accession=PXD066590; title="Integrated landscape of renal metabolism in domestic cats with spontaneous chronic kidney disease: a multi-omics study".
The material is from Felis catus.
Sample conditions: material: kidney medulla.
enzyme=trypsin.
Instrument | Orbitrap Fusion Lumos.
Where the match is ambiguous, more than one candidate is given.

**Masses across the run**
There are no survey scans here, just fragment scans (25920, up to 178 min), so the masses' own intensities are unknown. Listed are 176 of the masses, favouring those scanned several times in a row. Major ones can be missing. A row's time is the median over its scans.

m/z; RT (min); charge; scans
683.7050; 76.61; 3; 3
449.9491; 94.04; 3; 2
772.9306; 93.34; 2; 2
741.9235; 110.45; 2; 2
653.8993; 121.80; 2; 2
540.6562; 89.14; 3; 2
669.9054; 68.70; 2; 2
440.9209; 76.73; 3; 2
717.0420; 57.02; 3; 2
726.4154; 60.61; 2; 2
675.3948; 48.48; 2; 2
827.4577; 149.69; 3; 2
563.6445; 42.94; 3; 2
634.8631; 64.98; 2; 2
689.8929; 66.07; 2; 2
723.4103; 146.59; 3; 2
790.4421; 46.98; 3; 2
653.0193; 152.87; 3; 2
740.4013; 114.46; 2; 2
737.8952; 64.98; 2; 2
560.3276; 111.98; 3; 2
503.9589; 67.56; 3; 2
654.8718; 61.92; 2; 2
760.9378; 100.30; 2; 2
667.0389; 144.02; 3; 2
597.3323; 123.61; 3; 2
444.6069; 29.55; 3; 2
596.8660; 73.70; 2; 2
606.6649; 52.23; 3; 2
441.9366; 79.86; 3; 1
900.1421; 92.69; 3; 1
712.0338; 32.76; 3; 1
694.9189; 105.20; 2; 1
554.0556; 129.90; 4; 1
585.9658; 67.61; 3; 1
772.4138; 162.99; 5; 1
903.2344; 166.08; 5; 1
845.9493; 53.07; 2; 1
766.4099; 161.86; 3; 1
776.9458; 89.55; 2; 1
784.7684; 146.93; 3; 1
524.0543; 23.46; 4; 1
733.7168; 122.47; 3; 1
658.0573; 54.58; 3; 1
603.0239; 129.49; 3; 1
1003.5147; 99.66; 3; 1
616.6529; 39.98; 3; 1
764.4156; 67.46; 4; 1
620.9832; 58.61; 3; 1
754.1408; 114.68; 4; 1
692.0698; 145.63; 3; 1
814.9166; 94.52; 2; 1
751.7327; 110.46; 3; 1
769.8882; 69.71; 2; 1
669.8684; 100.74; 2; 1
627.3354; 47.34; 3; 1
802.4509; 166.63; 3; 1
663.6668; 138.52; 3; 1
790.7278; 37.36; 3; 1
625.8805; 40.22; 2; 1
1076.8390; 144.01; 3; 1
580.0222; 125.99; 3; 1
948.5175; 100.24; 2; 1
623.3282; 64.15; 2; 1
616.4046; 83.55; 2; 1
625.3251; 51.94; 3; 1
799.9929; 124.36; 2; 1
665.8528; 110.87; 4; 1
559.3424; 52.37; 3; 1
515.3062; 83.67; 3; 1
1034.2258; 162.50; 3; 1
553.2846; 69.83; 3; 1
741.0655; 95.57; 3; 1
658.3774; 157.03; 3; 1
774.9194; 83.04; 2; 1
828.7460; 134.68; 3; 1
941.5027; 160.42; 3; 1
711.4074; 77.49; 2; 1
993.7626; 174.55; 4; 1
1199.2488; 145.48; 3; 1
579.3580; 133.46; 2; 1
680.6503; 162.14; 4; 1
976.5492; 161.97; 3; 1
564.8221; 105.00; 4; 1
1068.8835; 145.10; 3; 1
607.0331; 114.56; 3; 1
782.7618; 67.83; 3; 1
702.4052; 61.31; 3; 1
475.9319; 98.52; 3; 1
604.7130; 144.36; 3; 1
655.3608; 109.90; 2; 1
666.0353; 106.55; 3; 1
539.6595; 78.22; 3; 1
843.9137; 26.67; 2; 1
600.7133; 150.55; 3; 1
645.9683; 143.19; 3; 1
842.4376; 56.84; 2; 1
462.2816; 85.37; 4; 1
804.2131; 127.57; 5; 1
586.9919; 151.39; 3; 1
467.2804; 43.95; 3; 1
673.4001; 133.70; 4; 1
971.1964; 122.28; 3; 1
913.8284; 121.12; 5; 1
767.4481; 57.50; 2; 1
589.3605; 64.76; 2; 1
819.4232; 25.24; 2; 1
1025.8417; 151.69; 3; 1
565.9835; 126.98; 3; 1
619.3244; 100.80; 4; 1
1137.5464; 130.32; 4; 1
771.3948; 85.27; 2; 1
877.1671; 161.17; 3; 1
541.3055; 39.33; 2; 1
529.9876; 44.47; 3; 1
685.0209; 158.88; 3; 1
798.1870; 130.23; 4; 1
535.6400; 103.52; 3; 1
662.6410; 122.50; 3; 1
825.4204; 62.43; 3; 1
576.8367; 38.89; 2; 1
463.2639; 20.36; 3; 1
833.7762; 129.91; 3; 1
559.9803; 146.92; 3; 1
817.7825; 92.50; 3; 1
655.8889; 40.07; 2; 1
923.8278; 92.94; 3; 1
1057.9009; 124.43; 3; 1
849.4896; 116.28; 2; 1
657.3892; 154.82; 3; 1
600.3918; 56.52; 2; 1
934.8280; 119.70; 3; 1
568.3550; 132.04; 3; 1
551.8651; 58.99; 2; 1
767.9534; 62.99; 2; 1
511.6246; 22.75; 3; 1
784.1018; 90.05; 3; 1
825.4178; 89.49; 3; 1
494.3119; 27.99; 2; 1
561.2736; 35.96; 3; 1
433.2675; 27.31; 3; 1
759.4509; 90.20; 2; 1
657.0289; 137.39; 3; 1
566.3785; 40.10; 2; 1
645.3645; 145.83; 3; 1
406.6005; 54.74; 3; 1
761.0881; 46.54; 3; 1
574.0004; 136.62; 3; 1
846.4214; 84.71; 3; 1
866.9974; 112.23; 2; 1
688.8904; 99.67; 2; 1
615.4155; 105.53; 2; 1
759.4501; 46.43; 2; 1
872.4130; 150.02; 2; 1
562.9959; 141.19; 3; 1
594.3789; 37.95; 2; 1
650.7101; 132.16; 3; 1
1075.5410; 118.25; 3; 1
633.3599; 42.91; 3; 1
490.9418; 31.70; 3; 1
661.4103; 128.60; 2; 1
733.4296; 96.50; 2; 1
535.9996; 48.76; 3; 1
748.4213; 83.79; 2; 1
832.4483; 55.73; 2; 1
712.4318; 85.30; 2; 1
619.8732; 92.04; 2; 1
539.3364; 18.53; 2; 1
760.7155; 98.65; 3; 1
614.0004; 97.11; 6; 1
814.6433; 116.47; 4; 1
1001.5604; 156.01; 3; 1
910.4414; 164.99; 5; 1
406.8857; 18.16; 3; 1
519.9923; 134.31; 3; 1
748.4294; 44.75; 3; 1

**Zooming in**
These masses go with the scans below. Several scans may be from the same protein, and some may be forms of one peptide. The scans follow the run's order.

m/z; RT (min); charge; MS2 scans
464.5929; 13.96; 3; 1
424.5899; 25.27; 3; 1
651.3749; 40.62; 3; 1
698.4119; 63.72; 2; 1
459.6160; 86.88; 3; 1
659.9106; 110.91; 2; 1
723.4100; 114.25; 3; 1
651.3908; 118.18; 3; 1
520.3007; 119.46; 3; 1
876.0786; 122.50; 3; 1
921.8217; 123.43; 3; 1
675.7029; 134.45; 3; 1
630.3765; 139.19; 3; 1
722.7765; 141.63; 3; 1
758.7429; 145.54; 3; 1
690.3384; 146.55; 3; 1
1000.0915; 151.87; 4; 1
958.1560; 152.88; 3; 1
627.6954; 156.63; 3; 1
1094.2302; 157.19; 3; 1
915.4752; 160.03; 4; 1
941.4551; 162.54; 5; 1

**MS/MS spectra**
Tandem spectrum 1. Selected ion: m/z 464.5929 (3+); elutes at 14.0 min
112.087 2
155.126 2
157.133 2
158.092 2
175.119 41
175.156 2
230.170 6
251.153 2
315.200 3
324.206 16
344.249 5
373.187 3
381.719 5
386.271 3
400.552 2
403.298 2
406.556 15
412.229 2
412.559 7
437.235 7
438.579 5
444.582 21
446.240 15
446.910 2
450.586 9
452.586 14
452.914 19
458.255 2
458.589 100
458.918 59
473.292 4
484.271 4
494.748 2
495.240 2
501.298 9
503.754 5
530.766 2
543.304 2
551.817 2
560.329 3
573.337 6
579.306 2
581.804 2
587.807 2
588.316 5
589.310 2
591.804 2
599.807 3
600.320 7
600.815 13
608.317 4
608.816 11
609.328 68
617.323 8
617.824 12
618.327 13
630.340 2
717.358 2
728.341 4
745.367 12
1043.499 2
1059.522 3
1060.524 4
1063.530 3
ID: [TMT6plex]-RDEDK[TMT6plex]DR
Confidence: secure
Alternatives: none in contention
Annotated peaks:
112.087 2 imm. R-NH3
155.126 2 unassigned
157.133 2 unassigned
158.092 2 y1-NH3
175.119 41 y1
175.156 2 unassigned
230.170 6 tag ion
251.153 2 b2(2+)
315.200 3 y3-H2O(2+)
324.206 16 y3(2+)
344.249 5 unassigned
373.187 3 b4(2+)
381.719 5 y4(2+)
386.271 3 b1
400.552 2 unassigned
403.298 2 unassigned
406.556 15 unassigned
412.229 2 unassigned
412.559 7 unassigned
437.235 7 y5-H2O(2+)
438.579 5 unassigned
444.582 21 unassigned
446.240 15 y5(2+)
446.910 2 unassigned
450.586 9 unassigned
452.586 14 unassigned
452.914 19 unassigned
458.255 2 unassigned
458.589 100 prec-H2O(3+)
458.918 59 prec-NH3(3+)
473.292 4 int DK[TMT6plex]
484.271 4 b2-NH3
494.748 2 y6-H2O(2+)
495.240 2 y6-NH3(2+)
501.298 9 b2
503.754 5 y6(2+)
530.766 2 unassigned
543.304 2 b5-NH3(2+)
551.817 2 b5(2+)
560.329 3 unassigned
573.337 6 unassigned
579.306 2 unassigned
581.804 2 unassigned
587.807 2 unassigned
588.316 5 int DK[TMT6plex]D
589.310 2 unassigned
591.804 2 unassigned
599.807 3 unassigned
600.320 7 b6-H2O(2+)
600.815 13 b6-NH3(2+)
608.317 4 unassigned
608.816 11 unassigned
609.328 68 b6(2+)
617.323 8 unassigned
617.824 12 unassigned
618.327 13 unassigned
630.340 2 b3
717.358 2 int DEDK[TMT6plex]
728.341 4 b4-NH3
745.367 12 b4
1043.499 2 unassigned
1059.522 3 unassigned
1060.524 4 unassigned
1063.530 3 unassigned

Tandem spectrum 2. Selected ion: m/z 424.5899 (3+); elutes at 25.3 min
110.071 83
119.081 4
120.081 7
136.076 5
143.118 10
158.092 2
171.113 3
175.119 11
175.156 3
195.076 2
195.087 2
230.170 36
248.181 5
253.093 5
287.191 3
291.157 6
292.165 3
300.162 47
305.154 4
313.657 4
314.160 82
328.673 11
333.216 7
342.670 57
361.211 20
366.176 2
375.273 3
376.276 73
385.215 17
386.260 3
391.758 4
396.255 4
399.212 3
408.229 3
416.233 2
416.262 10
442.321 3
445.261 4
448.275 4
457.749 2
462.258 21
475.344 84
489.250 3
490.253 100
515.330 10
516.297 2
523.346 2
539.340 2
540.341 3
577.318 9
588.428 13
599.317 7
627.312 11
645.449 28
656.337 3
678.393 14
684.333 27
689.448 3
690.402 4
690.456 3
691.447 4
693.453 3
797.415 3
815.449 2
ID: [TMT6plex]-MEHGIVK[TMT6plex]
Confidence: secure
Alternatives: none in contention
Annotated peaks:
110.071 83 imm. H
119.081 4 unassigned
120.081 7 unassigned
136.076 5 unassigned
143.118 10 int GI-CO
158.092 2 unassigned
171.113 3 int GI
175.119 11 unassigned
175.156 3 unassigned
195.076 2 unassigned
195.087 2 int HG
230.170 36 tag ion
248.181 5 unassigned
253.093 5 unassigned
287.191 3 unassigned
291.157 6 unassigned
292.165 3 unassigned
300.162 47 unassigned
305.154 4 b3-H2O(2+)
313.657 4 unassigned
314.160 82 b3(2+)
328.673 11 unassigned
333.216 7 a1
342.670 57 b4(2+)
361.211 20 b1
366.176 2 unassigned
375.273 3 unassigned
376.276 73 y1
385.215 17 unassigned
386.260 3 unassigned
391.758 4 y5(2+)
396.255 4 unassigned
399.212 3 b5(2+)
408.229 3 unassigned
416.233 2 unassigned
416.262 10 unassigned
442.321 3 unassigned
445.261 4 unassigned
448.275 4 unassigned
457.749 2 unassigned
462.258 21 a2
475.344 84 y2
489.250 3 unassigned
490.253 100 b2
515.330 10 unassigned
516.297 2 unassigned
523.346 2 unassigned
539.340 2 unassigned
540.341 3 unassigned
577.318 9 unassigned
588.428 13 y3
599.317 7 a3
627.312 11 b3
645.449 28 y4
656.337 3 a4
678.393 14 unassigned
684.333 27 b4
689.448 3 unassigned
690.402 4 unassigned
690.456 3 unassigned
691.447 4 unassigned
693.453 3 unassigned
797.415 3 b5
815.449 2 unassigned

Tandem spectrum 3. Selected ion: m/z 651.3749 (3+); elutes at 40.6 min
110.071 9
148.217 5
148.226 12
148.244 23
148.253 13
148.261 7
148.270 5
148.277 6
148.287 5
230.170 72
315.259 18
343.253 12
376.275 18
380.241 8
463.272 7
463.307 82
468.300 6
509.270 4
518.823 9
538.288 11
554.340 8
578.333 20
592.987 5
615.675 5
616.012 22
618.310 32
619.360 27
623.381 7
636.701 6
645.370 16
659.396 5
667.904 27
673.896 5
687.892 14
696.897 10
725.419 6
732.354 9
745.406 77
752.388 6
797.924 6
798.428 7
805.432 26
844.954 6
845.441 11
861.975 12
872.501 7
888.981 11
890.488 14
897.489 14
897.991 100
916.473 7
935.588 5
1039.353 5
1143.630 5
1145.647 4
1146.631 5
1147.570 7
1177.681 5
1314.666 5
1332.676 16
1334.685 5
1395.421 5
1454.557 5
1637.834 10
ID: [TMT6plex]-IC[Carbamidomethyl]DNLATK[TMT6plex]N[Deamidated]SK[TMT6plex]
Confidence: secure
Alternatives: none in contention
Annotated peaks:
110.071 9 unassigned
148.217 5 unassigned
148.226 12 unassigned
148.244 23 unassigned
148.253 13 unassigned
148.261 7 unassigned
148.270 5 unassigned
148.277 6 unassigned
148.287 5 unassigned
230.170 72 tag ion
315.259 18 a1
343.253 12 b1
376.275 18 y1
380.241 8 unassigned
463.272 7 unassigned
463.307 82 y2
468.300 6 y4(2+)
509.270 4 unassigned
518.823 9 y5(2+)
538.288 11 unassigned
554.340 8 y6(2+)
578.333 20 y3
592.987 5 unassigned
615.675 5 unassigned
616.012 22 unassigned
618.310 32 b3
619.360 27 unassigned
623.381 7 unassigned
636.701 6 unassigned
645.370 16 prec-H2O(3+)
659.396 5 y8-NH3(2+)
667.904 27 y8(2+)
673.896 5 unassigned
687.892 14 b8(2+)
696.897 10 unassigned
725.419 6 y9(2+)
732.354 9 b4
745.406 77 b9(2+)
752.388 6 unassigned
797.924 6 unassigned
798.428 7 unassigned
805.432 26 y10(2+)
844.954 6 unassigned
845.441 11 b5
861.975 12 unassigned
872.501 7 unassigned
888.981 11 unassigned
890.488 14 unassigned
897.489 14 unassigned
897.991 100 unassigned
916.473 7 b6
935.588 5 y4
1039.353 5 unassigned
1143.630 5 unassigned
1145.647 4 unassigned
1146.631 5 unassigned
1147.570 7 unassigned
1177.681 5 unassigned
1314.666 5 unassigned
1332.676 16 unassigned
1334.685 5 unassigned
1395.421 5 unassigned
1454.557 5 unassigned
1637.834 10 unassigned

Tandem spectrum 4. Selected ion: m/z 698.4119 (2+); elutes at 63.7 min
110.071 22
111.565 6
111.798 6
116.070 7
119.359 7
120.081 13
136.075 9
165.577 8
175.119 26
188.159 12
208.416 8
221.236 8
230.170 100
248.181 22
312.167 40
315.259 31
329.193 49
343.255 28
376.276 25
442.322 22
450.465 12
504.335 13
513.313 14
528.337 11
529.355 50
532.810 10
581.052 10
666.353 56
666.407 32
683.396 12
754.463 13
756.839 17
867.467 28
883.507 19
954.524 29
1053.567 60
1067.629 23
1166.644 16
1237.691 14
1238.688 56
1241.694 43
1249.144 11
ID: [TMT6plex]-IVSPQEALPGR
Confidence: secure
Alternatives: none in contention
Annotated peaks:
110.071 22 unassigned
111.565 6 unassigned
111.798 6 unassigned
116.070 7 unassigned
119.359 7 unassigned
120.081 13 unassigned
136.075 9 unassigned
165.577 8 unassigned
175.119 26 y1
188.159 12 unassigned
208.416 8 unassigned
221.236 8 unassigned
230.170 100 tag ion
248.181 22 unassigned
312.167 40 y3-NH3
315.259 31 a1
329.193 49 y3
343.255 28 b1
376.276 25 unassigned
442.322 22 b2
450.465 12 unassigned
504.335 13 unassigned
513.313 14 y5
528.337 11 unassigned
529.355 50 b3
532.810 10 unassigned
581.052 10 unassigned
666.353 56 unassigned
666.407 32 unassigned
683.396 12 unassigned
754.463 13 b5
756.839 17 unassigned
867.467 28 y8
883.507 19 b6
954.524 29 unassigned
1053.567 60 y10
1067.629 23 b8
1166.644 16 unassigned
1237.691 14 unassigned
1238.688 56 unassigned
1241.694 43 unassigned
1249.144 11 unassigned

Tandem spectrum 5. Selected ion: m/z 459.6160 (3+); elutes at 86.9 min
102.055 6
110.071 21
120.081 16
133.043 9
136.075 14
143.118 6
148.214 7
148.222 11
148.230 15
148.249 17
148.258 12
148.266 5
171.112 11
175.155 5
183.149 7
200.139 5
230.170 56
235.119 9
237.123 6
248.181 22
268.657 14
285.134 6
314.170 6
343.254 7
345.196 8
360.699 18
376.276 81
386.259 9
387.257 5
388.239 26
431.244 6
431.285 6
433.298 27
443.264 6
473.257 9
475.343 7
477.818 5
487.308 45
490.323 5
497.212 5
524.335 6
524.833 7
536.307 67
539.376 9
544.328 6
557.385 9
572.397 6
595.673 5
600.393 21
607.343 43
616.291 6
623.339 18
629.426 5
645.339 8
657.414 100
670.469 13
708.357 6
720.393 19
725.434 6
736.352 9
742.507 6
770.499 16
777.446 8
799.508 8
ID: [TMT6plex]-ASVLGLAC[Carbamidomethyl]K[TMT6plex]
Confidence: secure
Alternatives: none in contention
Annotated peaks:
102.055 6 unassigned
110.071 21 unassigned
120.081 16 unassigned
133.043 9 imm. C(cam)
136.075 14 unassigned
143.118 6 int LG-CO
148.214 7 unassigned
148.222 11 unassigned
148.230 15 unassigned
148.249 17 unassigned
148.258 12 unassigned
148.266 5 unassigned
171.112 11 int LG
175.155 5 unassigned
183.149 7 unassigned
200.139 5 unassigned
230.170 56 tag ion
235.119 9 unassigned
237.123 6 unassigned
248.181 22 unassigned
268.657 14 y2(2+)
285.134 6 unassigned
314.170 6 unassigned
343.254 7 unassigned
345.196 8 unassigned
360.699 18 unassigned
376.276 81 y1
386.259 9 unassigned
387.257 5 unassigned
388.239 26 b2
431.244 6 unassigned
431.285 6 unassigned
433.298 27 unassigned
443.264 6 unassigned
473.257 9 unassigned
475.343 7 unassigned
477.818 5 unassigned
487.308 45 b3
490.323 5 unassigned
497.212 5 unassigned
524.335 6 unassigned
524.833 7 unassigned
536.307 67 y2
539.376 9 unassigned
544.328 6 unassigned
557.385 9 unassigned
572.397 6 a4
595.673 5 unassigned
600.393 21 b4
607.343 43 y3
616.291 6 unassigned
623.339 18 unassigned
629.426 5 unassigned
645.339 8 unassigned
657.414 100 b5
670.469 13 unassigned
708.357 6 unassigned
720.393 19 unassigned
725.434 6 unassigned
736.352 9 unassigned
742.507 6 a6
770.499 16 b6
777.446 8 y5
799.508 8 unassigned

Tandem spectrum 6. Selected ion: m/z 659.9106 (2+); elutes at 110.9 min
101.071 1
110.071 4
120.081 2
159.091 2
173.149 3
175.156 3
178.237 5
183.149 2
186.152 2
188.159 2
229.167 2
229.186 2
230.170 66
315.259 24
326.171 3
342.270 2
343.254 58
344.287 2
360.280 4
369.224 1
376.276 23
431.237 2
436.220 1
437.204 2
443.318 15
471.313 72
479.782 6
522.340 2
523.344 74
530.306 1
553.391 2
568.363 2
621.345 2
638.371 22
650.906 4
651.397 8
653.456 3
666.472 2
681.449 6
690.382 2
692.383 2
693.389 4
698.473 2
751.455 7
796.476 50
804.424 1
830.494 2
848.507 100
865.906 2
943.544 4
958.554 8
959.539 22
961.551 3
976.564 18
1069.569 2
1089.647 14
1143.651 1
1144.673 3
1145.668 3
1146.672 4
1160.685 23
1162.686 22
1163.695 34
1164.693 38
ID: [TMT6plex]-LQPLDFK[TMT6plex]
Confidence: secure
Alternatives: none in contention
Annotated peaks:
101.071 1 imm. Q
110.071 4 unassigned
120.081 2 imm. F
159.091 2 unassigned
173.149 3 unassigned
175.156 3 unassigned
178.237 5 unassigned
183.149 2 unassigned
186.152 2 unassigned
188.159 2 unassigned
229.167 2 unassigned
229.186 2 unassigned
230.170 66 tag ion
315.259 24 a1
326.171 3 int PLD
342.270 2 unassigned
343.254 58 b1
344.287 2 unassigned
360.280 4 unassigned
369.224 1 unassigned
376.276 23 y1
431.237 2 unassigned
436.220 1 unassigned
437.204 2 unassigned
443.318 15 a2
471.313 72 b2
479.782 6 y6-H2O(2+)
522.340 2 unassigned
523.344 74 y2
530.306 1 unassigned
553.391 2 unassigned
568.363 2 b3
621.345 2 y3-NH3
638.371 22 y3
650.906 4 prec-H2O(2+)
651.397 8 prec-NH3(2+)
653.456 3 a4
666.472 2 unassigned
681.449 6 b4
690.382 2 unassigned
692.383 2 unassigned
693.389 4 unassigned
698.473 2 unassigned
751.455 7 y4
796.476 50 b5
804.424 1 unassigned
830.494 2 y5-H2O
848.507 100 y5
865.906 2 unassigned
943.544 4 b6
958.554 8 y6-H2O
959.539 22 y6-NH3
961.551 3 unassigned
976.564 18 y6
1069.569 2 unassigned
1089.647 14 unassigned
1143.651 1 unassigned
1144.673 3 unassigned
1145.668 3 unassigned
1146.672 4 unassigned
1160.685 23 unassigned
1162.686 22 unassigned
1163.695 34 unassigned
1164.693 38 unassigned

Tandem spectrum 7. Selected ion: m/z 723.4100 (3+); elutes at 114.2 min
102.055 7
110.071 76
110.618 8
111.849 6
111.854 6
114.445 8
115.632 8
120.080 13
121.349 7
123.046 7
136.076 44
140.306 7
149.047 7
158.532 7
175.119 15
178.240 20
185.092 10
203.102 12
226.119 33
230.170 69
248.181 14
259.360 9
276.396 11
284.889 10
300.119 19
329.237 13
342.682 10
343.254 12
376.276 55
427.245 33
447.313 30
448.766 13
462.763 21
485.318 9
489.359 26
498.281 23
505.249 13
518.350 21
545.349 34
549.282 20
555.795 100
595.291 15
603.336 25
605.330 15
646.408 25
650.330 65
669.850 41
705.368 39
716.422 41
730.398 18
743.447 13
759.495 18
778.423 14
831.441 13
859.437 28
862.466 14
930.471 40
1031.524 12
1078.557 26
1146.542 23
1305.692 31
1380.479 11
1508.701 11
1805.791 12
ID: [TMT6plex]-ELMLHAADVEALQAAK[TMT6plex]
Confidence: secure
Alternatives: none in contention
Annotated peaks:
102.055 7 imm. E
110.071 76 imm. H
110.618 8 unassigned
111.849 6 unassigned
111.854 6 unassigned
114.445 8 unassigned
115.632 8 unassigned
120.080 13 unassigned
121.349 7 unassigned
123.046 7 unassigned
136.076 44 unassigned
140.306 7 unassigned
149.047 7 unassigned
158.532 7 unassigned
175.119 15 unassigned
178.240 20 unassigned
185.092 10 unassigned
203.102 12 unassigned
226.119 33 unassigned
230.170 69 tag ion
248.181 14 unassigned
259.360 9 unassigned
276.396 11 unassigned
284.889 10 unassigned
300.119 19 unassigned
329.237 13 unassigned
342.682 10 unassigned
343.254 12 unassigned
376.276 55 y1
427.245 33 b5(2+)
447.313 30 y2
448.766 13 unassigned
462.763 21 b6(2+)
485.318 9 unassigned
489.359 26 unassigned
498.281 23 b7(2+)
505.249 13 unassigned
518.350 21 y3
545.349 34 unassigned
549.282 20 unassigned
555.795 100 b8(2+)
595.291 15 unassigned
603.336 25 b3
605.330 15 b9(2+)
646.408 25 y4
650.330 65 unassigned
669.850 41 b10(2+)
705.368 39 b11(2+)
716.422 41 b4
730.398 18 unassigned
743.447 13 unassigned
759.495 18 y5
778.423 14 unassigned
831.441 13 unassigned
859.437 28 unassigned
862.466 14 unassigned
930.471 40 unassigned
1031.524 12 unassigned
1078.557 26 unassigned
1146.542 23 unassigned
1305.692 31 unassigned
1380.479 11 unassigned
1508.701 11 unassigned
1805.791 12 unassigned

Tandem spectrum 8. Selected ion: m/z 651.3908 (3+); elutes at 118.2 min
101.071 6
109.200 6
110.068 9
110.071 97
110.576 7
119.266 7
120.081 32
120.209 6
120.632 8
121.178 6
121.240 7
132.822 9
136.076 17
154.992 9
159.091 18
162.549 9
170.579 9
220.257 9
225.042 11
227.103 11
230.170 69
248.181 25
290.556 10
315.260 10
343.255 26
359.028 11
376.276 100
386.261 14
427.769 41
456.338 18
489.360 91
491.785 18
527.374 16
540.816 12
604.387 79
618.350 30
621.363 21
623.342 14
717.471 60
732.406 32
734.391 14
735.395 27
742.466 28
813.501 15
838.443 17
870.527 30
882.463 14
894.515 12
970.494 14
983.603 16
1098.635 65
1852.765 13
ID: [TMT6plex]-IIASAGAGLDHLDLK[TMT6plex]
Confidence: secure
Alternatives: none in contention
Annotated peaks:
101.071 6 unassigned
109.200 6 unassigned
110.068 9 unassigned
110.071 97 imm. H
110.576 7 unassigned
119.266 7 unassigned
120.081 32 unassigned
120.209 6 unassigned
120.632 8 unassigned
121.178 6 unassigned
121.240 7 unassigned
132.822 9 unassigned
136.076 17 unassigned
154.992 9 unassigned
159.091 18 unassigned
162.549 9 unassigned
170.579 9 unassigned
220.257 9 unassigned
225.042 11 unassigned
227.103 11 unassigned
230.170 69 tag ion
248.181 25 unassigned
290.556 10 unassigned
315.260 10 a1
343.255 26 b1
359.028 11 unassigned
376.276 100 y1
386.261 14 unassigned
427.769 41 y5(2+)
456.338 18 b2
489.360 91 y2
491.785 18 unassigned
527.374 16 b3
540.816 12 unassigned
604.387 79 y3
618.350 30 b11(2+)
621.363 21 unassigned
623.342 14 unassigned
717.471 60 y4
732.406 32 b13(2+)
734.391 14 unassigned
735.395 27 unassigned
742.466 28 b6
813.501 15 b7
838.443 17 unassigned
870.527 30 b8
882.463 14 unassigned
894.515 12 unassigned
970.494 14 unassigned
983.603 16 b9
1098.635 65 b10
1852.765 13 unassigned

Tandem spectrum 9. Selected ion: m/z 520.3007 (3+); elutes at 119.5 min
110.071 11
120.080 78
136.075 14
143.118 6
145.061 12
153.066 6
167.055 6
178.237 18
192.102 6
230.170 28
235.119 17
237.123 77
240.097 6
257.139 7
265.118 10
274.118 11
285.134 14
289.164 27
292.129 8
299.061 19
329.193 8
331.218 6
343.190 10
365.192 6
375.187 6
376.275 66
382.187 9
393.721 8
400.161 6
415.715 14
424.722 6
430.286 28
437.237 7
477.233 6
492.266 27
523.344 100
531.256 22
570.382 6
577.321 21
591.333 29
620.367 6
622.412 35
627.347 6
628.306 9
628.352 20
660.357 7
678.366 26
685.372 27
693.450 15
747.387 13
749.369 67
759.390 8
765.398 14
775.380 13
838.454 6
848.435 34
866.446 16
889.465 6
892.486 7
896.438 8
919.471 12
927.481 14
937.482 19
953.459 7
ID: [TMT6plex]-FDVSSTAVFK[TMT6plex]
Confidence: secure
Alternatives: none in contention
Annotated peaks:
110.071 11 unassigned
120.080 78 imm. F
136.075 14 unassigned
143.118 6 unassigned
145.061 12 unassigned
153.066 6 unassigned
167.055 6 unassigned
178.237 18 unassigned
192.102 6 unassigned
230.170 28 tag ion
235.119 17 unassigned
237.123 77 unassigned
240.097 6 unassigned
257.139 7 unassigned
265.118 10 unassigned
274.118 11 unassigned
285.134 14 unassigned
289.164 27 unassigned
292.129 8 unassigned
299.061 19 unassigned
329.193 8 unassigned
331.218 6 unassigned
343.190 10 unassigned
365.192 6 unassigned
375.187 6 int VSST
376.275 66 y1
382.187 9 unassigned
393.721 8 unassigned
400.161 6 unassigned
415.715 14 unassigned
424.722 6 unassigned
430.286 28 unassigned
437.237 7 unassigned
477.233 6 unassigned
492.266 27 b2
523.344 100 y2
531.256 22 unassigned
570.382 6 unassigned
577.321 21 unassigned
591.333 29 b3
620.367 6 unassigned
622.412 35 y3
627.347 6 unassigned
628.306 9 unassigned
628.352 20 unassigned
660.357 7 b4-H2O
678.366 26 b4
685.372 27 unassigned
693.450 15 y4
747.387 13 b5-H2O
749.369 67 unassigned
759.390 8 unassigned
765.398 14 b5
775.380 13 unassigned
838.454 6 a6
848.435 34 b6-H2O
866.446 16 b6
889.465 6 unassigned
892.486 7 unassigned
896.438 8 unassigned
919.471 12 b7-H2O
927.481 14 unassigned
937.482 19 b7
953.459 7 unassigned

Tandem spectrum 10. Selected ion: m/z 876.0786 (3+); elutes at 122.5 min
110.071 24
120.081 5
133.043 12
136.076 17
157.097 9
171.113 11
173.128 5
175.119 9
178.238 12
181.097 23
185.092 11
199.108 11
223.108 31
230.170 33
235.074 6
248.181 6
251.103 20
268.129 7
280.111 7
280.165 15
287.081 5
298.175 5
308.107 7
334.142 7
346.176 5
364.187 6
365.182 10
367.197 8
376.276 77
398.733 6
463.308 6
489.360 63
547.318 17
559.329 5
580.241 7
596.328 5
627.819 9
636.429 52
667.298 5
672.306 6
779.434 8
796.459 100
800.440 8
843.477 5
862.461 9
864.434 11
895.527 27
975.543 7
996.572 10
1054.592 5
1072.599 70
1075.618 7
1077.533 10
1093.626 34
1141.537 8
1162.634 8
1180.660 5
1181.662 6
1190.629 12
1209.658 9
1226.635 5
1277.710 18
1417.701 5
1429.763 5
ID: SYLSM[Oxidation]VGSC[Carbamidomethyl]C[Carbamidomethyl]TSPSPTVC[Carbamidomethyl]FLK[TMT6plex]
Confidence: secure
Alternatives: none in contention
Annotated peaks:
110.071 24 unassigned
120.081 5 imm. F
133.043 12 imm. C(cam)
136.076 17 imm. Y
157.097 9 int VG
171.113 11 int PT-CO
173.128 5 unassigned
175.119 9 unassigned
178.238 12 unassigned
181.097 23 int PT-H2O
185.092 11 int SP
199.108 11 int PT
223.108 31 a2
230.170 33 tag ion
235.074 6 int SM[Oxidation]
248.181 6 unassigned
251.103 20 b2
268.129 7 unassigned
280.111 7 int C[Carbamidomethyl]F-CO
280.165 15 int PTV-H2O
287.081 5 unassigned
298.175 5 int PTV
308.107 7 int C[Carbamidomethyl]F
334.142 7 int SM[Oxidation]V
346.176 5 b3-H2O
364.187 6 b3
365.182 10 unassigned
367.197 8 unassigned
376.276 77 y1
398.733 6 y4(2+)
463.308 6 unassigned
489.360 63 y2
547.318 17 y7(2+)
559.329 5 unassigned
580.241 7 b5-H2O
596.328 5 unassigned
627.819 9 unassigned
636.429 52 y3
667.298 5 unassigned
672.306 6 unassigned
779.434 8 y4-NH3
796.459 100 y4
800.440 8 unassigned
843.477 5 unassigned
862.461 9 unassigned
864.434 11 unassigned
895.527 27 y5
975.543 7 unassigned
996.572 10 y6
1054.592 5 unassigned
1072.599 70 unassigned
1075.618 7 y7-H2O
1077.533 10 unassigned
1093.626 34 y7
1141.537 8 unassigned
1162.634 8 unassigned
1180.660 5 y8
1181.662 6 y8 M+1
1190.629 12 unassigned
1209.658 9 unassigned
1226.635 5 unassigned
1277.710 18 y9
1417.701 5 unassigned
1429.763 5 unassigned

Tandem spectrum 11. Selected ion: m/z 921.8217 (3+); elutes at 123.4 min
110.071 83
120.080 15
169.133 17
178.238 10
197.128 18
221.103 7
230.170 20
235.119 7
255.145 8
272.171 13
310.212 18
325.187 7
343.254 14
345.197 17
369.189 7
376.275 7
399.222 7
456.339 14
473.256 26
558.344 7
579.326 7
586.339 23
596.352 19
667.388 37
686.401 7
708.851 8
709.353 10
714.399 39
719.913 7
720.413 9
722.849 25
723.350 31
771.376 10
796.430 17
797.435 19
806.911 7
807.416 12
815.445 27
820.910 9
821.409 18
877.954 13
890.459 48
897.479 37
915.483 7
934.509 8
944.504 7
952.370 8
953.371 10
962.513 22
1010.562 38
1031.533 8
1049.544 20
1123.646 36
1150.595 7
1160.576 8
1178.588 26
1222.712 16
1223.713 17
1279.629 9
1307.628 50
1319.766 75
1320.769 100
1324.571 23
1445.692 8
ID: [TMT6plex]-DQLQTFSEEHPVLLTEAPLNPR
Confidence: secure
Alternatives: none in contention
Annotated peaks:
110.071 83 imm. H
120.080 15 imm. F
169.133 17 int PV-CO
178.238 10 unassigned
197.128 18 int PV
221.103 7 unassigned
230.170 20 tag ion
235.119 7 int HP
255.145 8 y2-NH3
272.171 13 y2
310.212 18 int PVL
325.187 7 int PLN
343.254 14 unassigned
345.197 17 b1
369.189 7 y3-NH3
376.275 7 unassigned
399.222 7 unassigned
456.339 14 unassigned
473.256 26 b2
558.344 7 a3
579.326 7 y5-NH3
586.339 23 b3
596.352 19 y5
667.388 37 y6
686.401 7 a4
708.851 8 unassigned
709.353 10 unassigned
714.399 39 b4
719.913 7 y13-H2O(2+)
720.413 9 y13-H2O(2+) M+1
722.849 25 b10(2+)
723.350 31 b10(2+) M+1
771.376 10 b11(2+)
796.430 17 y7
797.435 19 b5-H2O
806.911 7 unassigned
807.416 12 unassigned
815.445 27 b5
820.910 9 b12(2+)
821.409 18 unassigned
877.954 13 unassigned
890.459 48 unassigned
897.479 37 y8
915.483 7 unassigned
934.509 8 unassigned
944.504 7 b6-H2O
952.370 8 unassigned
953.371 10 unassigned
962.513 22 b6
1010.562 38 y9
1031.533 8 b7-H2O
1049.544 20 b7
1123.646 36 y10
1150.595 7 a8
1160.576 8 b8-H2O
1178.588 26 b8
1222.712 16 y11
1223.713 17 y11 M+1
1279.629 9 a9
1307.628 50 b9
1319.766 75 y12
1320.769 100 y12 M+1
1324.571 23 unassigned
1445.692 8 unassigned

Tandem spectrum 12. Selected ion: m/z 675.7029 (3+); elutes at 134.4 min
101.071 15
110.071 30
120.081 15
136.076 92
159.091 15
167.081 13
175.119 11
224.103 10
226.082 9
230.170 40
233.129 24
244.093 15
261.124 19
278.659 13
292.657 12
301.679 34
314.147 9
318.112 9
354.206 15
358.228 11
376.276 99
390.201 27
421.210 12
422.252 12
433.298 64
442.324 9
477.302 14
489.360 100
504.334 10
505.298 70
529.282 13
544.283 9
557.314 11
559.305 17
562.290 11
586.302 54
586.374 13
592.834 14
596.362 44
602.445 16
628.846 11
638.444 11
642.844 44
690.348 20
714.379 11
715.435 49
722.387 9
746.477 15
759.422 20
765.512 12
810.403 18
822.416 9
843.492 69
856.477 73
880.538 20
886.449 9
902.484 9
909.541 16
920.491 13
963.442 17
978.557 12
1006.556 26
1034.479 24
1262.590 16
ID: [TMT6plex]-AGFPLQYYPYYGK[TMT6plex]
Confidence: secure
Alternatives: none in contention
Annotated peaks:
101.071 15 imm. Q
110.071 30 unassigned
120.081 15 imm. F
136.076 92 imm. Y
159.091 15 unassigned
167.081 13 unassigned
175.119 11 unassigned
224.103 10 unassigned
226.082 9 unassigned
230.170 40 tag ion
233.129 24 int YP-CO
244.093 15 unassigned
261.124 19 int YP
278.659 13 unassigned
292.657 12 unassigned
301.679 34 unassigned
314.147 9 unassigned
318.112 9 unassigned
354.206 15 unassigned
358.228 11 b2
376.276 99 y1
390.201 27 unassigned
421.210 12 unassigned
422.252 12 unassigned
433.298 64 y2
442.324 9 unassigned
477.302 14 a3
489.360 100 unassigned
504.334 10 unassigned
505.298 70 b3
529.282 13 unassigned
544.283 9 unassigned
557.314 11 unassigned
559.305 17 unassigned
562.290 11 unassigned
586.302 54 unassigned
586.374 13 unassigned
592.834 14 unassigned
596.362 44 y3
602.445 16 unassigned
628.846 11 unassigned
638.444 11 unassigned
642.844 44 unassigned
690.348 20 unassigned
714.379 11 unassigned
715.435 49 b5
722.387 9 unassigned
746.477 15 unassigned
759.422 20 y4
765.512 12 unassigned
810.403 18 unassigned
822.416 9 unassigned
843.492 69 b6
856.477 73 y5
880.538 20 unassigned
886.449 9 unassigned
902.484 9 unassigned
909.541 16 unassigned
920.491 13 unassigned
963.442 17 unassigned
978.557 12 a7
1006.556 26 b7
1034.479 24 unassigned
1262.590 16 unassigned

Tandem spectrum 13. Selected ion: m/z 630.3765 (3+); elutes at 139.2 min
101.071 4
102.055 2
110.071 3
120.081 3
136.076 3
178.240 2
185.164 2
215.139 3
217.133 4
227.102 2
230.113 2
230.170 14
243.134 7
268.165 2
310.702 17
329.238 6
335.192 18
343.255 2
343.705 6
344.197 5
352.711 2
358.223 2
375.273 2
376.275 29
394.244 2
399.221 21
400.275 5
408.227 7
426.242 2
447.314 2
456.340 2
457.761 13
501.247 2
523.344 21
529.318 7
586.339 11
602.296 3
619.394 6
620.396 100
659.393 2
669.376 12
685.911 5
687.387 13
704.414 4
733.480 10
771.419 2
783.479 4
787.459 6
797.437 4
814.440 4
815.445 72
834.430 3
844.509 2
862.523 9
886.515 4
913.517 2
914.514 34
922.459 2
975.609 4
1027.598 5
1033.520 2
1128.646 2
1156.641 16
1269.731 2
ID: [TMT6plex]-VAEGTQVLELPFK[TMT6plex]
Confidence: secure
Alternatives: none in contention
Annotated peaks:
101.071 4 imm. Q
102.055 2 imm. E
110.071 3 unassigned
120.081 3 imm. F
136.076 3 unassigned
178.240 2 unassigned
185.164 2 unassigned
215.139 3 int LE-CO
217.133 4 unassigned
227.102 2 unassigned
230.113 2 int TQ
230.170 14 tag ion
243.134 7 int LE
268.165 2 unassigned
310.702 17 y3(2+)
329.238 6 b1
335.192 18 unassigned
343.255 2 unassigned
343.705 6 unassigned
344.197 5 unassigned
352.711 2 unassigned
358.223 2 unassigned
375.273 2 unassigned
376.275 29 y1
394.244 2 unassigned
399.221 21 unassigned
400.275 5 b2
408.227 7 unassigned
426.242 2 unassigned
447.314 2 unassigned
456.340 2 unassigned
457.761 13 unassigned
501.247 2 unassigned
523.344 21 y2
529.318 7 b3
586.339 11 b4
602.296 3 unassigned
619.394 6 unassigned
620.396 100 y3
659.393 2 a5
669.376 12 b5-H2O
685.911 5 unassigned
687.387 13 b5
704.414 4 unassigned
733.480 10 y4
771.419 2 unassigned
783.479 4 unassigned
787.459 6 unassigned
797.437 4 b6-H2O
814.440 4 unassigned
815.445 72 b6
834.430 3 unassigned
844.509 2 y5-H2O
862.523 9 y5
886.515 4 a7
913.517 2 unassigned
914.514 34 b7
922.459 2 unassigned
975.609 4 y6
1027.598 5 b8
1033.520 2 unassigned
1128.646 2 a9
1156.641 16 b9
1269.731 2 b10

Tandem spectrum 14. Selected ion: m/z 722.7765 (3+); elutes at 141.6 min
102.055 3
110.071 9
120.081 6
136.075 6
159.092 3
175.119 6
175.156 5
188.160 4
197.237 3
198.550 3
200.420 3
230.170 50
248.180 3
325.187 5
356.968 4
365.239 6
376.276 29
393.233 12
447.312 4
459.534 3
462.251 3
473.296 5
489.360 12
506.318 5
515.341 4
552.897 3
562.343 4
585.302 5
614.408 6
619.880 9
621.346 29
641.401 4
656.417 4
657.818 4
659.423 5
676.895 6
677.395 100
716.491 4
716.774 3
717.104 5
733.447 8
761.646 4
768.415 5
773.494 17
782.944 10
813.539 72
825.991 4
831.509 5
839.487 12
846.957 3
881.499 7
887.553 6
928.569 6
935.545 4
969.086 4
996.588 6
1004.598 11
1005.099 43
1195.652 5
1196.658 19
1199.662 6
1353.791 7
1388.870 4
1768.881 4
ID: [TMT6plex]-YLDFLK[TMT6plex]DPNLIK[TMT6plex]
Confidence: secure
Alternatives: none in contention
Annotated peaks:
102.055 3 unassigned
110.071 9 unassigned
120.081 6 imm. F
136.075 6 imm. Y
159.092 3 unassigned
175.119 6 unassigned
175.156 5 unassigned
188.160 4 unassigned
197.237 3 unassigned
198.550 3 unassigned
200.420 3 unassigned
230.170 50 tag ion
248.180 3 unassigned
325.187 5 int PNL
356.968 4 unassigned
365.239 6 a1
376.276 29 y1
393.233 12 b1
447.312 4 unassigned
459.534 3 unassigned
462.251 3 unassigned
473.296 5 int K[TMT6plex]D
489.360 12 y2
506.318 5 b2
515.341 4 unassigned
552.897 3 unassigned
562.343 4 unassigned
585.302 5 unassigned
614.408 6 unassigned
619.880 9 b6(2+)
621.346 29 b3
641.401 4 unassigned
656.417 4 unassigned
657.818 4 unassigned
659.423 5 unassigned
676.895 6 unassigned
677.395 100 b7(2+)
716.491 4 y4
716.774 3 prec-H2O(3+)
717.104 5 prec-NH3(3+)
733.447 8 int DFLK[TMT6plex]
761.646 4 unassigned
768.415 5 b4
773.494 17 y9(2+)
782.944 10 b9(2+)
813.539 72 y5
825.991 4 unassigned
831.509 5 unassigned
839.487 12 b10(2+)
846.957 3 unassigned
881.499 7 b5
887.553 6 y11(2+)
928.569 6 y6
935.545 4 unassigned
969.086 4 unassigned
996.588 6 unassigned
1004.598 11 unassigned
1005.099 43 unassigned
1195.652 5 unassigned
1196.658 19 unassigned
1199.662 6 unassigned
1353.791 7 b7
1388.870 4 unassigned
1768.881 4 unassigned

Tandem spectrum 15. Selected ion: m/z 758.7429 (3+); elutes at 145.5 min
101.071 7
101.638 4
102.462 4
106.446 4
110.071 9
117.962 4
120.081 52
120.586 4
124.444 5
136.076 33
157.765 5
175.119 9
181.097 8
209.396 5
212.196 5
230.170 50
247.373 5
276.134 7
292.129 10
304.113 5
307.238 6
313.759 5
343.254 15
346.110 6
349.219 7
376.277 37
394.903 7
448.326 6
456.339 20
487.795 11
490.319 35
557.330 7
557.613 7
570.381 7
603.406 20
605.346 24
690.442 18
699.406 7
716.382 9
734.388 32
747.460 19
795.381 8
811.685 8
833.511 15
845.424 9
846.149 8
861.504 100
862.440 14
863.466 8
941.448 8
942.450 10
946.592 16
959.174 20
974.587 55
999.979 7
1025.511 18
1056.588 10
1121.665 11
ID: [TMT6plex]-IIFSGNLFQYQEDNK[TMT6plex]
Confidence: secure
Alternatives: none in contention
Annotated peaks:
101.071 7 imm. Q
101.638 4 unassigned
102.462 4 unassigned
106.446 4 unassigned
110.071 9 unassigned
117.962 4 unassigned
120.081 52 imm. F
120.586 4 unassigned
124.444 5 unassigned
136.076 33 imm. Y
157.765 5 unassigned
175.119 9 unassigned
181.097 8 unassigned
209.396 5 unassigned
212.196 5 unassigned
230.170 50 tag ion
247.373 5 unassigned
276.134 7 int FQ
292.129 10 int QY
304.113 5 unassigned
307.238 6 unassigned
313.759 5 unassigned
343.254 15 b1
346.110 6 unassigned
349.219 7 unassigned
376.277 37 y1
394.903 7 unassigned
448.326 6 unassigned
456.339 20 b2
487.795 11 unassigned
490.319 35 y2
557.330 7 unassigned
557.613 7 unassigned
570.381 7 unassigned
603.406 20 b3
605.346 24 y3
690.442 18 b4
699.406 7 unassigned
716.382 9 y4-H2O
734.388 32 y4
747.460 19 b5
795.381 8 unassigned
811.685 8 unassigned
833.511 15 a6
845.424 9 y5-NH3
846.149 8 unassigned
861.504 100 b6
862.440 14 y5
863.466 8 unassigned
941.448 8 unassigned
942.450 10 unassigned
946.592 16 a7
959.174 20 unassigned
974.587 55 b7
999.979 7 unassigned
1025.511 18 y6
1056.588 10 unassigned
1121.665 11 b8

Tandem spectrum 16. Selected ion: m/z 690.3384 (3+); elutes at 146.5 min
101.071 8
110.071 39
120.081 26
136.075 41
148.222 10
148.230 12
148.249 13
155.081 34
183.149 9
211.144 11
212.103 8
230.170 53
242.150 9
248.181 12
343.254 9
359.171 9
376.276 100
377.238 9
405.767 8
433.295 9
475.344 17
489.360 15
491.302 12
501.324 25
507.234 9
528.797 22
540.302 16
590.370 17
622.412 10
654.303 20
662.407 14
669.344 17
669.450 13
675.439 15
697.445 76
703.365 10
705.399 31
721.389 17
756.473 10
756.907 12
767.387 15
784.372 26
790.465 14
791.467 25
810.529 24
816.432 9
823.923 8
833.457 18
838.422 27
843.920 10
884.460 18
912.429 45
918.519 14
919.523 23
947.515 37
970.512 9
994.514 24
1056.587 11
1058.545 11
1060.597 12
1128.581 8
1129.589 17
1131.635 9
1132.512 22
ID: [TMT6plex]-FYEDQYGVALFNSMR
Confidence: secure
Alternatives: none in contention
Annotated peaks:
101.071 8 imm. Q
110.071 39 unassigned
120.081 26 imm. F
136.075 41 imm. Y
148.222 10 unassigned
148.230 12 unassigned
148.249 13 unassigned
155.081 34 unassigned
183.149 9 unassigned
211.144 11 unassigned
212.103 8 unassigned
230.170 53 tag ion
242.150 9 unassigned
248.181 12 unassigned
343.254 9 unassigned
359.171 9 unassigned
376.276 100 unassigned
377.238 9 b1
405.767 8 unassigned
433.295 9 unassigned
475.344 17 unassigned
489.360 15 unassigned
491.302 12 unassigned
501.324 25 unassigned
507.234 9 y4
528.797 22 unassigned
540.302 16 b2
590.370 17 unassigned
622.412 10 unassigned
654.303 20 y5
662.407 14 unassigned
669.344 17 b3
669.450 13 unassigned
675.439 15 unassigned
697.445 76 unassigned
703.365 10 unassigned
705.399 31 unassigned
721.389 17 unassigned
756.473 10 unassigned
756.907 12 unassigned
767.387 15 y6
784.372 26 b4
790.465 14 unassigned
791.467 25 unassigned
810.529 24 unassigned
816.432 9 unassigned
823.923 8 unassigned
833.457 18 unassigned
838.422 27 y7
843.920 10 unassigned
884.460 18 unassigned
912.429 45 b5
918.519 14 unassigned
919.523 23 unassigned
947.515 37 unassigned
970.512 9 unassigned
994.514 24 y9
1056.587 11 unassigned
1058.545 11 unassigned
1060.597 12 unassigned
1128.581 8 unassigned
1129.589 17 unassigned
1131.635 9 unassigned
1132.512 22 b7

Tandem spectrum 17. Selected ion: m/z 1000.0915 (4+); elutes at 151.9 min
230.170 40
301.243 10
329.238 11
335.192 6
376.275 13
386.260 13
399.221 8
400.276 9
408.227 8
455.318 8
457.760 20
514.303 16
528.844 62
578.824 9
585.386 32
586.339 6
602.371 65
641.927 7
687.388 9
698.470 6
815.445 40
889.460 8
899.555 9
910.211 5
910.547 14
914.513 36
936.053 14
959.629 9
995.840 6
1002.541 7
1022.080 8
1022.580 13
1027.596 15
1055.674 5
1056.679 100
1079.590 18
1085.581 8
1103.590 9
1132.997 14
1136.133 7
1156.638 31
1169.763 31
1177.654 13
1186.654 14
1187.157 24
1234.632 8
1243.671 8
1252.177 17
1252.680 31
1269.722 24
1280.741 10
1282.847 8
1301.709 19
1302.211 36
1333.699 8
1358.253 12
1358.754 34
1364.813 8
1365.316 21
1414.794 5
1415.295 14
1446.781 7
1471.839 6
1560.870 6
Against scan 13, the neutral mass is about 2108.23 Da heavier. Shared peaks include scan 13's b4, b5, b6, b7, b8, b9, b10 and y1. Moved by the same mass, divided by the ion's charge: scan 13's y3(2+) to 1364.813 (y18(2+) here).
ID: [TMT6plex]-VAEGTQVLELPFK[TMT6plex]GDDITMVLILPK[TMT6plex]PEK[TMT6plex]
Confidence: secure
Alternatives: none in contention
Annotated peaks:
230.170 40 tag ion
301.243 10 a1
329.238 11 b1
335.192 6 unassigned
376.275 13 y1
386.260 13 unassigned
399.221 8 unassigned
400.276 9 b2
408.227 8 unassigned
455.318 8 int PK[TMT6plex]
457.760 20 unassigned
514.303 16 unassigned
528.844 62 y5(2+)
578.824 9 unassigned
585.386 32 y6(2+)
586.339 6 b4
602.371 65 y3
641.927 7 y7(2+)
687.388 9 b5
698.470 6 y8(2+)
815.445 40 b6
889.460 8 int PFK[TMT6plex]GDD
899.555 9 unassigned
910.211 5 y18(3+)
910.547 14 y18(3+) M+1
914.513 36 b7
936.053 14 b13(2+)
959.629 9 y4
995.840 6 prec-NH3(4+)
1002.541 7 unassigned
1022.080 8 b15(2+)
1022.580 13 b15(2+) M+1
1027.596 15 b8
1055.674 5 unassigned
1056.679 100 y5
1079.590 18 b16(2+)
1085.581 8 unassigned
1103.590 9 unassigned
1132.997 14 unassigned
1136.133 7 b17(2+)
1156.638 31 b9
1169.763 31 y6
1177.654 13 b18-H2O(2+)
1186.654 14 b18(2+)
1187.157 24 b18(2+) M+1
1234.632 8 unassigned
1243.671 8 b19-NH3(2+)
1252.177 17 b19(2+)
1252.680 31 b19(2+) M+1
1269.722 24 b10
1280.741 10 unassigned
1282.847 8 y7
1301.709 19 b20(2+)
1302.211 36 b20(2+) M+1
1333.699 8 unassigned
1358.253 12 b21(2+)
1358.754 34 b21(2+) M+1
1364.813 8 y18(2+)
1365.316 21 y18(2+) M+1
1414.794 5 b22(2+)
1415.295 14 b22(2+) M+1
1446.781 7 unassigned
1471.839 6 unassigned
1560.870 6 unassigned

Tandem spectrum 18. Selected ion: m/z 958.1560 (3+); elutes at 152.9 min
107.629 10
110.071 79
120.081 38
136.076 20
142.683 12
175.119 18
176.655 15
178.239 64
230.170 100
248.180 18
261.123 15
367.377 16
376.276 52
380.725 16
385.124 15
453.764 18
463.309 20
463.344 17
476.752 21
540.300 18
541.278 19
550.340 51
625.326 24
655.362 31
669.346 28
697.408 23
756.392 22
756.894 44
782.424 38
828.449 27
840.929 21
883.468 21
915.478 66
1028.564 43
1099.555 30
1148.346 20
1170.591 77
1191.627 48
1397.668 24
ID: [TMT6plex]-YFEITSEAPYLHYLSMFSSK[TMT6plex] selected as M+1
Confidence: probable
Alternatives: none in contention
Annotated peaks:
107.629 10 unassigned
110.071 79 imm. H
120.081 38 imm. F
136.076 20 imm. Y
142.683 12 unassigned
175.119 18 unassigned
176.655 15 unassigned
178.239 64 unassigned
230.170 100 tag ion
248.180 18 unassigned
261.123 15 int PY
367.377 16 unassigned
376.276 52 y1
380.725 16 unassigned
385.124 15 unassigned
453.764 18 unassigned
463.309 20 y2
463.344 17 unassigned
476.752 21 unassigned
540.300 18 b2
541.278 19 unassigned
550.340 51 y3
625.326 24 unassigned
655.362 31 unassigned
669.346 28 b3
697.408 23 y4
756.392 22 unassigned
756.894 44 unassigned
782.424 38 b4
828.449 27 y5
840.929 21 b12(2+)
883.468 21 b5
915.478 66 y6
1028.564 43 y7
1099.555 30 b7
1148.346 20 unassigned
1170.591 77 b8
1191.627 48 y8
1397.668 24 unassigned

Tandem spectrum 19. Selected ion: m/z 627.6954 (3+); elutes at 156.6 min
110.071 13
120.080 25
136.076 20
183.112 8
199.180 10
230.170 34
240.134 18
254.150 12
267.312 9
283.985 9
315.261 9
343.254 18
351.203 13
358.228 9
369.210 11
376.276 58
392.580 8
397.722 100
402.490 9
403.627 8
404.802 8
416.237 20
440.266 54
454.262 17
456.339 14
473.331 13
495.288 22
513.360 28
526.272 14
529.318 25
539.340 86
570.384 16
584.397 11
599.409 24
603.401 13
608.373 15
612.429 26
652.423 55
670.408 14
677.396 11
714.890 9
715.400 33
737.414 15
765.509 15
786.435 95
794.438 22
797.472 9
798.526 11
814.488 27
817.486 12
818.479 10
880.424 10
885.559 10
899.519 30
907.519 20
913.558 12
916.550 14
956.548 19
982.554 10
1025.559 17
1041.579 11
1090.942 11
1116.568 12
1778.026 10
ID: [TMT6plex]-ADIWALGC[Carbamidomethyl]LLYK[TMT6plex]
Confidence: secure
Alternatives: none in contention
Annotated peaks:
110.071 13 unassigned
120.080 25 unassigned
136.076 20 imm. Y
183.112 8 unassigned
199.180 10 unassigned
230.170 34 tag ion
240.134 18 unassigned
254.150 12 unassigned
267.312 9 unassigned
283.985 9 unassigned
315.261 9 unassigned
343.254 18 unassigned
351.203 13 unassigned
358.228 9 unassigned
369.210 11 unassigned
376.276 58 y1
392.580 8 unassigned
397.722 100 unassigned
402.490 9 unassigned
403.627 8 unassigned
404.802 8 unassigned
416.237 20 b2
440.266 54 unassigned
454.262 17 unassigned
456.339 14 unassigned
473.331 13 unassigned
495.288 22 unassigned
513.360 28 unassigned
526.272 14 unassigned
529.318 25 b3
539.340 86 y2
570.384 16 unassigned
584.397 11 unassigned
599.409 24 unassigned
603.401 13 unassigned
608.373 15 unassigned
612.429 26 unassigned
652.423 55 y3
670.408 14 unassigned
677.396 11 unassigned
714.890 9 unassigned
715.400 33 b4
737.414 15 unassigned
765.509 15 y4
786.435 95 b5
794.438 22 unassigned
797.472 9 unassigned
798.526 11 unassigned
814.488 27 unassigned
817.486 12 unassigned
818.479 10 unassigned
880.424 10 unassigned
885.559 10 unassigned
899.519 30 b6
907.519 20 unassigned
913.558 12 unassigned
916.550 14 unassigned
956.548 19 b7
982.554 10 y6
1025.559 17 unassigned
1041.579 11 unassigned
1090.942 11 unassigned
1116.568 12 b8
1778.026 10 unassigned

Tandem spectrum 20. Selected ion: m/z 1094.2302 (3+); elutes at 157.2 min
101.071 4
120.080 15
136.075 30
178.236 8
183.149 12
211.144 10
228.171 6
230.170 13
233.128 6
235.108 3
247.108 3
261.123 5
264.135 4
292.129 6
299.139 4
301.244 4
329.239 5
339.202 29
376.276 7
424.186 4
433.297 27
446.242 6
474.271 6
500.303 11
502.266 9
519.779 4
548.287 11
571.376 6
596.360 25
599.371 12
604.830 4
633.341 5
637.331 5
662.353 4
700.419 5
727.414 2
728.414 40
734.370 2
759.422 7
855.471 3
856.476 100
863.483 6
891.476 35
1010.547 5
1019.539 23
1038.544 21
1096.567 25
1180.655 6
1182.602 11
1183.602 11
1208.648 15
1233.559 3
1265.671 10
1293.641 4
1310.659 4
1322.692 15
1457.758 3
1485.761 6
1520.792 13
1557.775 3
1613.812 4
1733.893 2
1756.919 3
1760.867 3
Compared with scan 12, this peptide measures about 1255.58 Da heavier. Recurring here: that scan's y1, y2, y3, y4 and y5. Shifted by that mass: that scan's b2 to 1613.812 (b14 here), b3 to 1760.867 (b15 here).
ID: [TMT6plex]-VGNVEYFGLGGYAGFPLQYYPYYGK[TMT6plex]
Confidence: secure
Alternatives: none in contention
Annotated peaks:
101.071 4 imm. Q
120.080 15 imm. F
136.075 30 imm. Y
178.236 8 unassigned
183.149 12 int PL-CO
211.144 10 int PL
228.171 6 unassigned
230.170 13 tag ion
233.128 6 int YP-CO
235.108 3 int YA
247.108 3 unassigned
261.123 5 int YP
264.135 4 int QY-CO
292.129 6 int QY
299.139 4 unassigned
301.244 4 a1
329.239 5 b1
339.202 29 int PLQ
376.276 7 y1
424.186 4 int YYP
433.297 27 y2
446.242 6 unassigned
474.271 6 unassigned
500.303 11 b3
502.266 9 int PLQY
519.779 4 unassigned
548.287 11 unassigned
571.376 6 a4
596.360 25 y3
599.371 12 b4
604.830 4 unassigned
633.341 5 unassigned
637.331 5 unassigned
662.353 4 unassigned
700.419 5 a5
727.414 2 unassigned
728.414 40 b5
734.370 2 unassigned
759.422 7 y4
855.471 3 unassigned
856.476 100 y5
863.483 6 a6
891.476 35 b6
1010.547 5 a7
1019.539 23 y6
1038.544 21 b7
1096.567 25 unassigned
1180.655 6 a9
1182.602 11 y7
1183.602 11 y7 M+1
1208.648 15 b9
1233.559 3 unassigned
1265.671 10 b10
1293.641 4 y8-NH3
1310.659 4 y8
1322.692 15 b11
1457.758 3 a12
1485.761 6 b12
1520.792 13 y10
1557.775 3 unassigned
1613.812 4 b14
1733.893 2 unassigned
1756.919 3 unassigned
1760.867 3 b15

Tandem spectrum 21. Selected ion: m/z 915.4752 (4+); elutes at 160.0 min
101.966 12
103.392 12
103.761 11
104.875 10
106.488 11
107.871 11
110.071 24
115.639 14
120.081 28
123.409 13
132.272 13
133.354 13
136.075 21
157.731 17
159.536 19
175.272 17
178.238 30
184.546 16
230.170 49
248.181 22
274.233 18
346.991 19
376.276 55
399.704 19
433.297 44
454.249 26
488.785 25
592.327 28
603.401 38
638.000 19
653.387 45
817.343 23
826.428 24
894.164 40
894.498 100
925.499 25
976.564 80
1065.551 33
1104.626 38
ID: [TMT6plex]-SAFGFSVASIGDINQDGFQDVAVGAPFEGLGK[TMT6plex]
Confidence: probable
Alternatives: none in contention
Annotated peaks:
101.966 12 unassigned
103.392 12 unassigned
103.761 11 unassigned
104.875 10 unassigned
106.488 11 unassigned
107.871 11 unassigned
110.071 24 unassigned
115.639 14 unassigned
120.081 28 imm. F
123.409 13 unassigned
132.272 13 unassigned
133.354 13 unassigned
136.075 21 unassigned
157.731 17 unassigned
159.536 19 unassigned
175.272 17 unassigned
178.238 30 unassigned
184.546 16 unassigned
230.170 49 tag ion
248.181 22 unassigned
274.233 18 unassigned
346.991 19 unassigned
376.276 55 y1
399.704 19 unassigned
433.297 44 y2
454.249 26 unassigned
488.785 25 y7(2+)
592.327 28 b4
603.401 38 y4
638.000 19 unassigned
653.387 45 unassigned
817.343 23 unassigned
826.428 24 b6
894.164 40 unassigned
894.498 100 unassigned
925.499 25 b7
976.564 80 y7
1065.551 33 b9-H2O
1104.626 38 y9

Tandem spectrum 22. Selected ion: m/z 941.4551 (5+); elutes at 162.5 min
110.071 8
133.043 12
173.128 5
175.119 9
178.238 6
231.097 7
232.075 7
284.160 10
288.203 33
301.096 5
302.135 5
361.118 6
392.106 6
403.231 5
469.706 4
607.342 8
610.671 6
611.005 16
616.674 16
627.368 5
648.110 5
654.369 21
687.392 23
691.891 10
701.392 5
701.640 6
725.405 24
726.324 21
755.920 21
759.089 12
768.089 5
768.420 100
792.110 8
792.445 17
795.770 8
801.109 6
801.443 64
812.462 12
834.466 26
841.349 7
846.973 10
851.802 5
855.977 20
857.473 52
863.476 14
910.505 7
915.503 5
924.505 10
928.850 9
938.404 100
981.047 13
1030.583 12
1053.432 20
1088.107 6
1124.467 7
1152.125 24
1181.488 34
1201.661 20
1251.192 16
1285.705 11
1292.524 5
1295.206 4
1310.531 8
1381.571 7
ID: [TMT6plex]-K[TMT6plex]FPSSTFEQISHLVNEVVSLTEAC[Carbamidomethyl]C[Carbamidomethyl]AEGADPDC[Carbamidomethyl]YDLR
Confidence: secure
Alternatives: none in contention
Annotated peaks:
110.071 8 imm. H
133.043 12 imm. C(cam)
173.128 5 unassigned
175.119 9 y1
178.238 6 unassigned
231.097 7 int TE
232.075 7 int AC[Carbamidomethyl]
284.160 10 unassigned
288.203 33 y2
301.096 5 unassigned
302.135 5 int TEA
361.118 6 int EAC[Carbamidomethyl]
392.106 6 int AC[Carbamidomethyl]C[Carbamidomethyl]
403.231 5 y3
469.706 4 y7(2+)
607.342 8 unassigned
610.671 6 unassigned
611.005 16 unassigned
616.674 16 b12(3+)
627.368 5 b7(2+)
648.110 5 unassigned
654.369 21 b13(3+)
687.392 23 b14(3+)
691.891 10 b8(2+)
701.392 5 unassigned
701.640 6 unassigned
725.405 24 b15(3+)
726.324 21 y5
755.920 21 b9(2+)
759.089 12 unassigned
768.089 5 unassigned
768.420 100 b16(3+)
792.110 8 unassigned
792.445 17 unassigned
795.770 8 unassigned
801.109 6 unassigned
801.443 64 b17(3+)
812.462 12 b10(2+)
834.466 26 b18(3+)
841.349 7 y6
846.973 10 b11-H2O(2+)
851.802 5 unassigned
855.977 20 b11(2+)
857.473 52 unassigned
863.476 14 b19(3+)
910.505 7 unassigned
915.503 5 b12-H2O(2+)
924.505 10 b12(2+)
928.850 9 unassigned
938.404 100 y7
981.047 13 b13(2+)
1030.583 12 b14(2+)
1053.432 20 y8
1088.107 6 unassigned
1124.467 7 y9
1152.125 24 b16(2+)
1181.488 34 y10
1201.661 20 b17(2+)
1251.192 16 b18(2+)
1285.705 11 b19-H2O(2+)
1292.524 5 y11-H2O
1295.206 4 unassigned
1310.531 8 y11
1381.571 7 y12

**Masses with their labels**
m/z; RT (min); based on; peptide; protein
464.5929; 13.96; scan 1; [TMT6plex]-RDEDK[TMT6plex]DR; ATP1B1
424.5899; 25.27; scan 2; [TMT6plex]-MEHGIVK[TMT6plex]; ACTR1A
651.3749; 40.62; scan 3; [TMT6plex]-IC[Carbamidomethyl]DNLATK[TMT6plex]N[Deamidated]SK[TMT6plex]; Vitamin D-binding protein (A0ABI7XRM3)
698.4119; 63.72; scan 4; [TMT6plex]-IVSPQEALPGR; MSRA
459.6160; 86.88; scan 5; [TMT6plex]-ASVLGLAC[Carbamidomethyl]K[TMT6plex]; ENPEP
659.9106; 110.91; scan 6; [TMT6plex]-LQPLDFK[TMT6plex]; SERPINC1
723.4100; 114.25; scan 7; [TMT6plex]-ELMLHAADVEALQAAK[TMT6plex]; TPR
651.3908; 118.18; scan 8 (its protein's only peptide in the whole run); [TMT6plex]-IIASAGAGLDHLDLK[TMT6plex]; Glyoxylate and hydroxypyruvate reductase (A0ABI7VSW4) (rests on one peptide)
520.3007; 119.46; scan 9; [TMT6plex]-FDVSSTAVFK[TMT6plex]; NIBAN2
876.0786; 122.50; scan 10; SYLSM[Oxidation]VGSC[Carbamidomethyl]C[Carbamidomethyl]TSPSPTVC[Carbamidomethyl]FLK[TMT6plex]; Vitamin D-binding protein (A0ABI7XRM3)
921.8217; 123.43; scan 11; [TMT6plex]-DQLQTFSEEHPVLLTEAPLNPR; ACTR1A
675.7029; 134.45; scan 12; [TMT6plex]-AGFPLQYYPYYGK[TMT6plex]; ATP1B1
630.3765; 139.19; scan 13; [TMT6plex]-VAEGTQVLELPFK[TMT6plex]; SERPINC1
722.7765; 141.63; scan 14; [TMT6plex]-YLDFLK[TMT6plex]DPNLIK[TMT6plex]; ENPEP
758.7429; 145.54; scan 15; [TMT6plex]-IIFSGNLFQYQEDNK[TMT6plex]; NIBAN2
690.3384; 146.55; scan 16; [TMT6plex]-FYEDQYGVALFNSMR; NIBAN2
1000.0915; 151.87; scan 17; [TMT6plex]-VAEGTQVLELPFK[TMT6plex]GDDITMVLILPK[TMT6plex]PEK[TMT6plex]; SERPINC1
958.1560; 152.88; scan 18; [TMT6plex]-YFEITSEAPYLHYLSMFSSK[TMT6plex] selected as M+1; CORO1A
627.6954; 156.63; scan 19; [TMT6plex]-ADIWALGC[Carbamidomethyl]LLYK[TMT6plex]; AAK1
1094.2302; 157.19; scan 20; [TMT6plex]-VGNVEYFGLGGYAGFPLQYYPYYGK[TMT6plex]; ATP1B1
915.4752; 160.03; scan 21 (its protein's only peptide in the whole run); [TMT6plex]-SAFGFSVASIGDINQDGFQDVAVGAPFEGLGK[TMT6plex]; ITGA3 (rests on one peptide)
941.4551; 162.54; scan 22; [TMT6plex]-K[TMT6plex]FPSSTFEQISHLVNEVVSLTEAC[Carbamidomethyl]C[Carbamidomethyl]AEGADPDC[Carbamidomethyl]YDLR; Vitamin D-binding protein (A0ABI7XRM3)

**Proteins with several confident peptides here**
- Scans 1, 12 and 20: 3 peptides of Sodium/potassium-transporting ATPase subunit beta (ATP1B1, A0ABI7W9M3). These scans cover residues 217-248 of its 303 residues.
- Scans 2 and 11: 2 peptides of Actin related protein 1A (ACTR1A, A0ABI7XAL7). These scans cover residues 75-81 and 97-118 of its 376 residues.
- Scans 3, 10 and 22: 3 peptides of Vitamin D-binding protein (GC, A0ABI7XRM3). These scans cover residues 51-87, 181-201 and 285-295 of its 474 residues.
- Scans 5 and 14: 2 peptides of Aminopeptidase (ENPEP, A0ABI7YXB6). These scans cover residues 741-749 and 830-841 of its 952 residues.
- Scans 6, 13 and 17: 3 peptides of Serpin family C member 1 (SERPINC1, A0ABI7WBH0). These scans cover residues 202-208 and 295-322 of its 449 residues.
- Scans 9, 15 and 16: 3 peptides of PH domain-containing protein (NIBAN2, A0ABI7ZUD5). These scans cover residues 66-80, 104-118 and 456-465 of its 780 residues.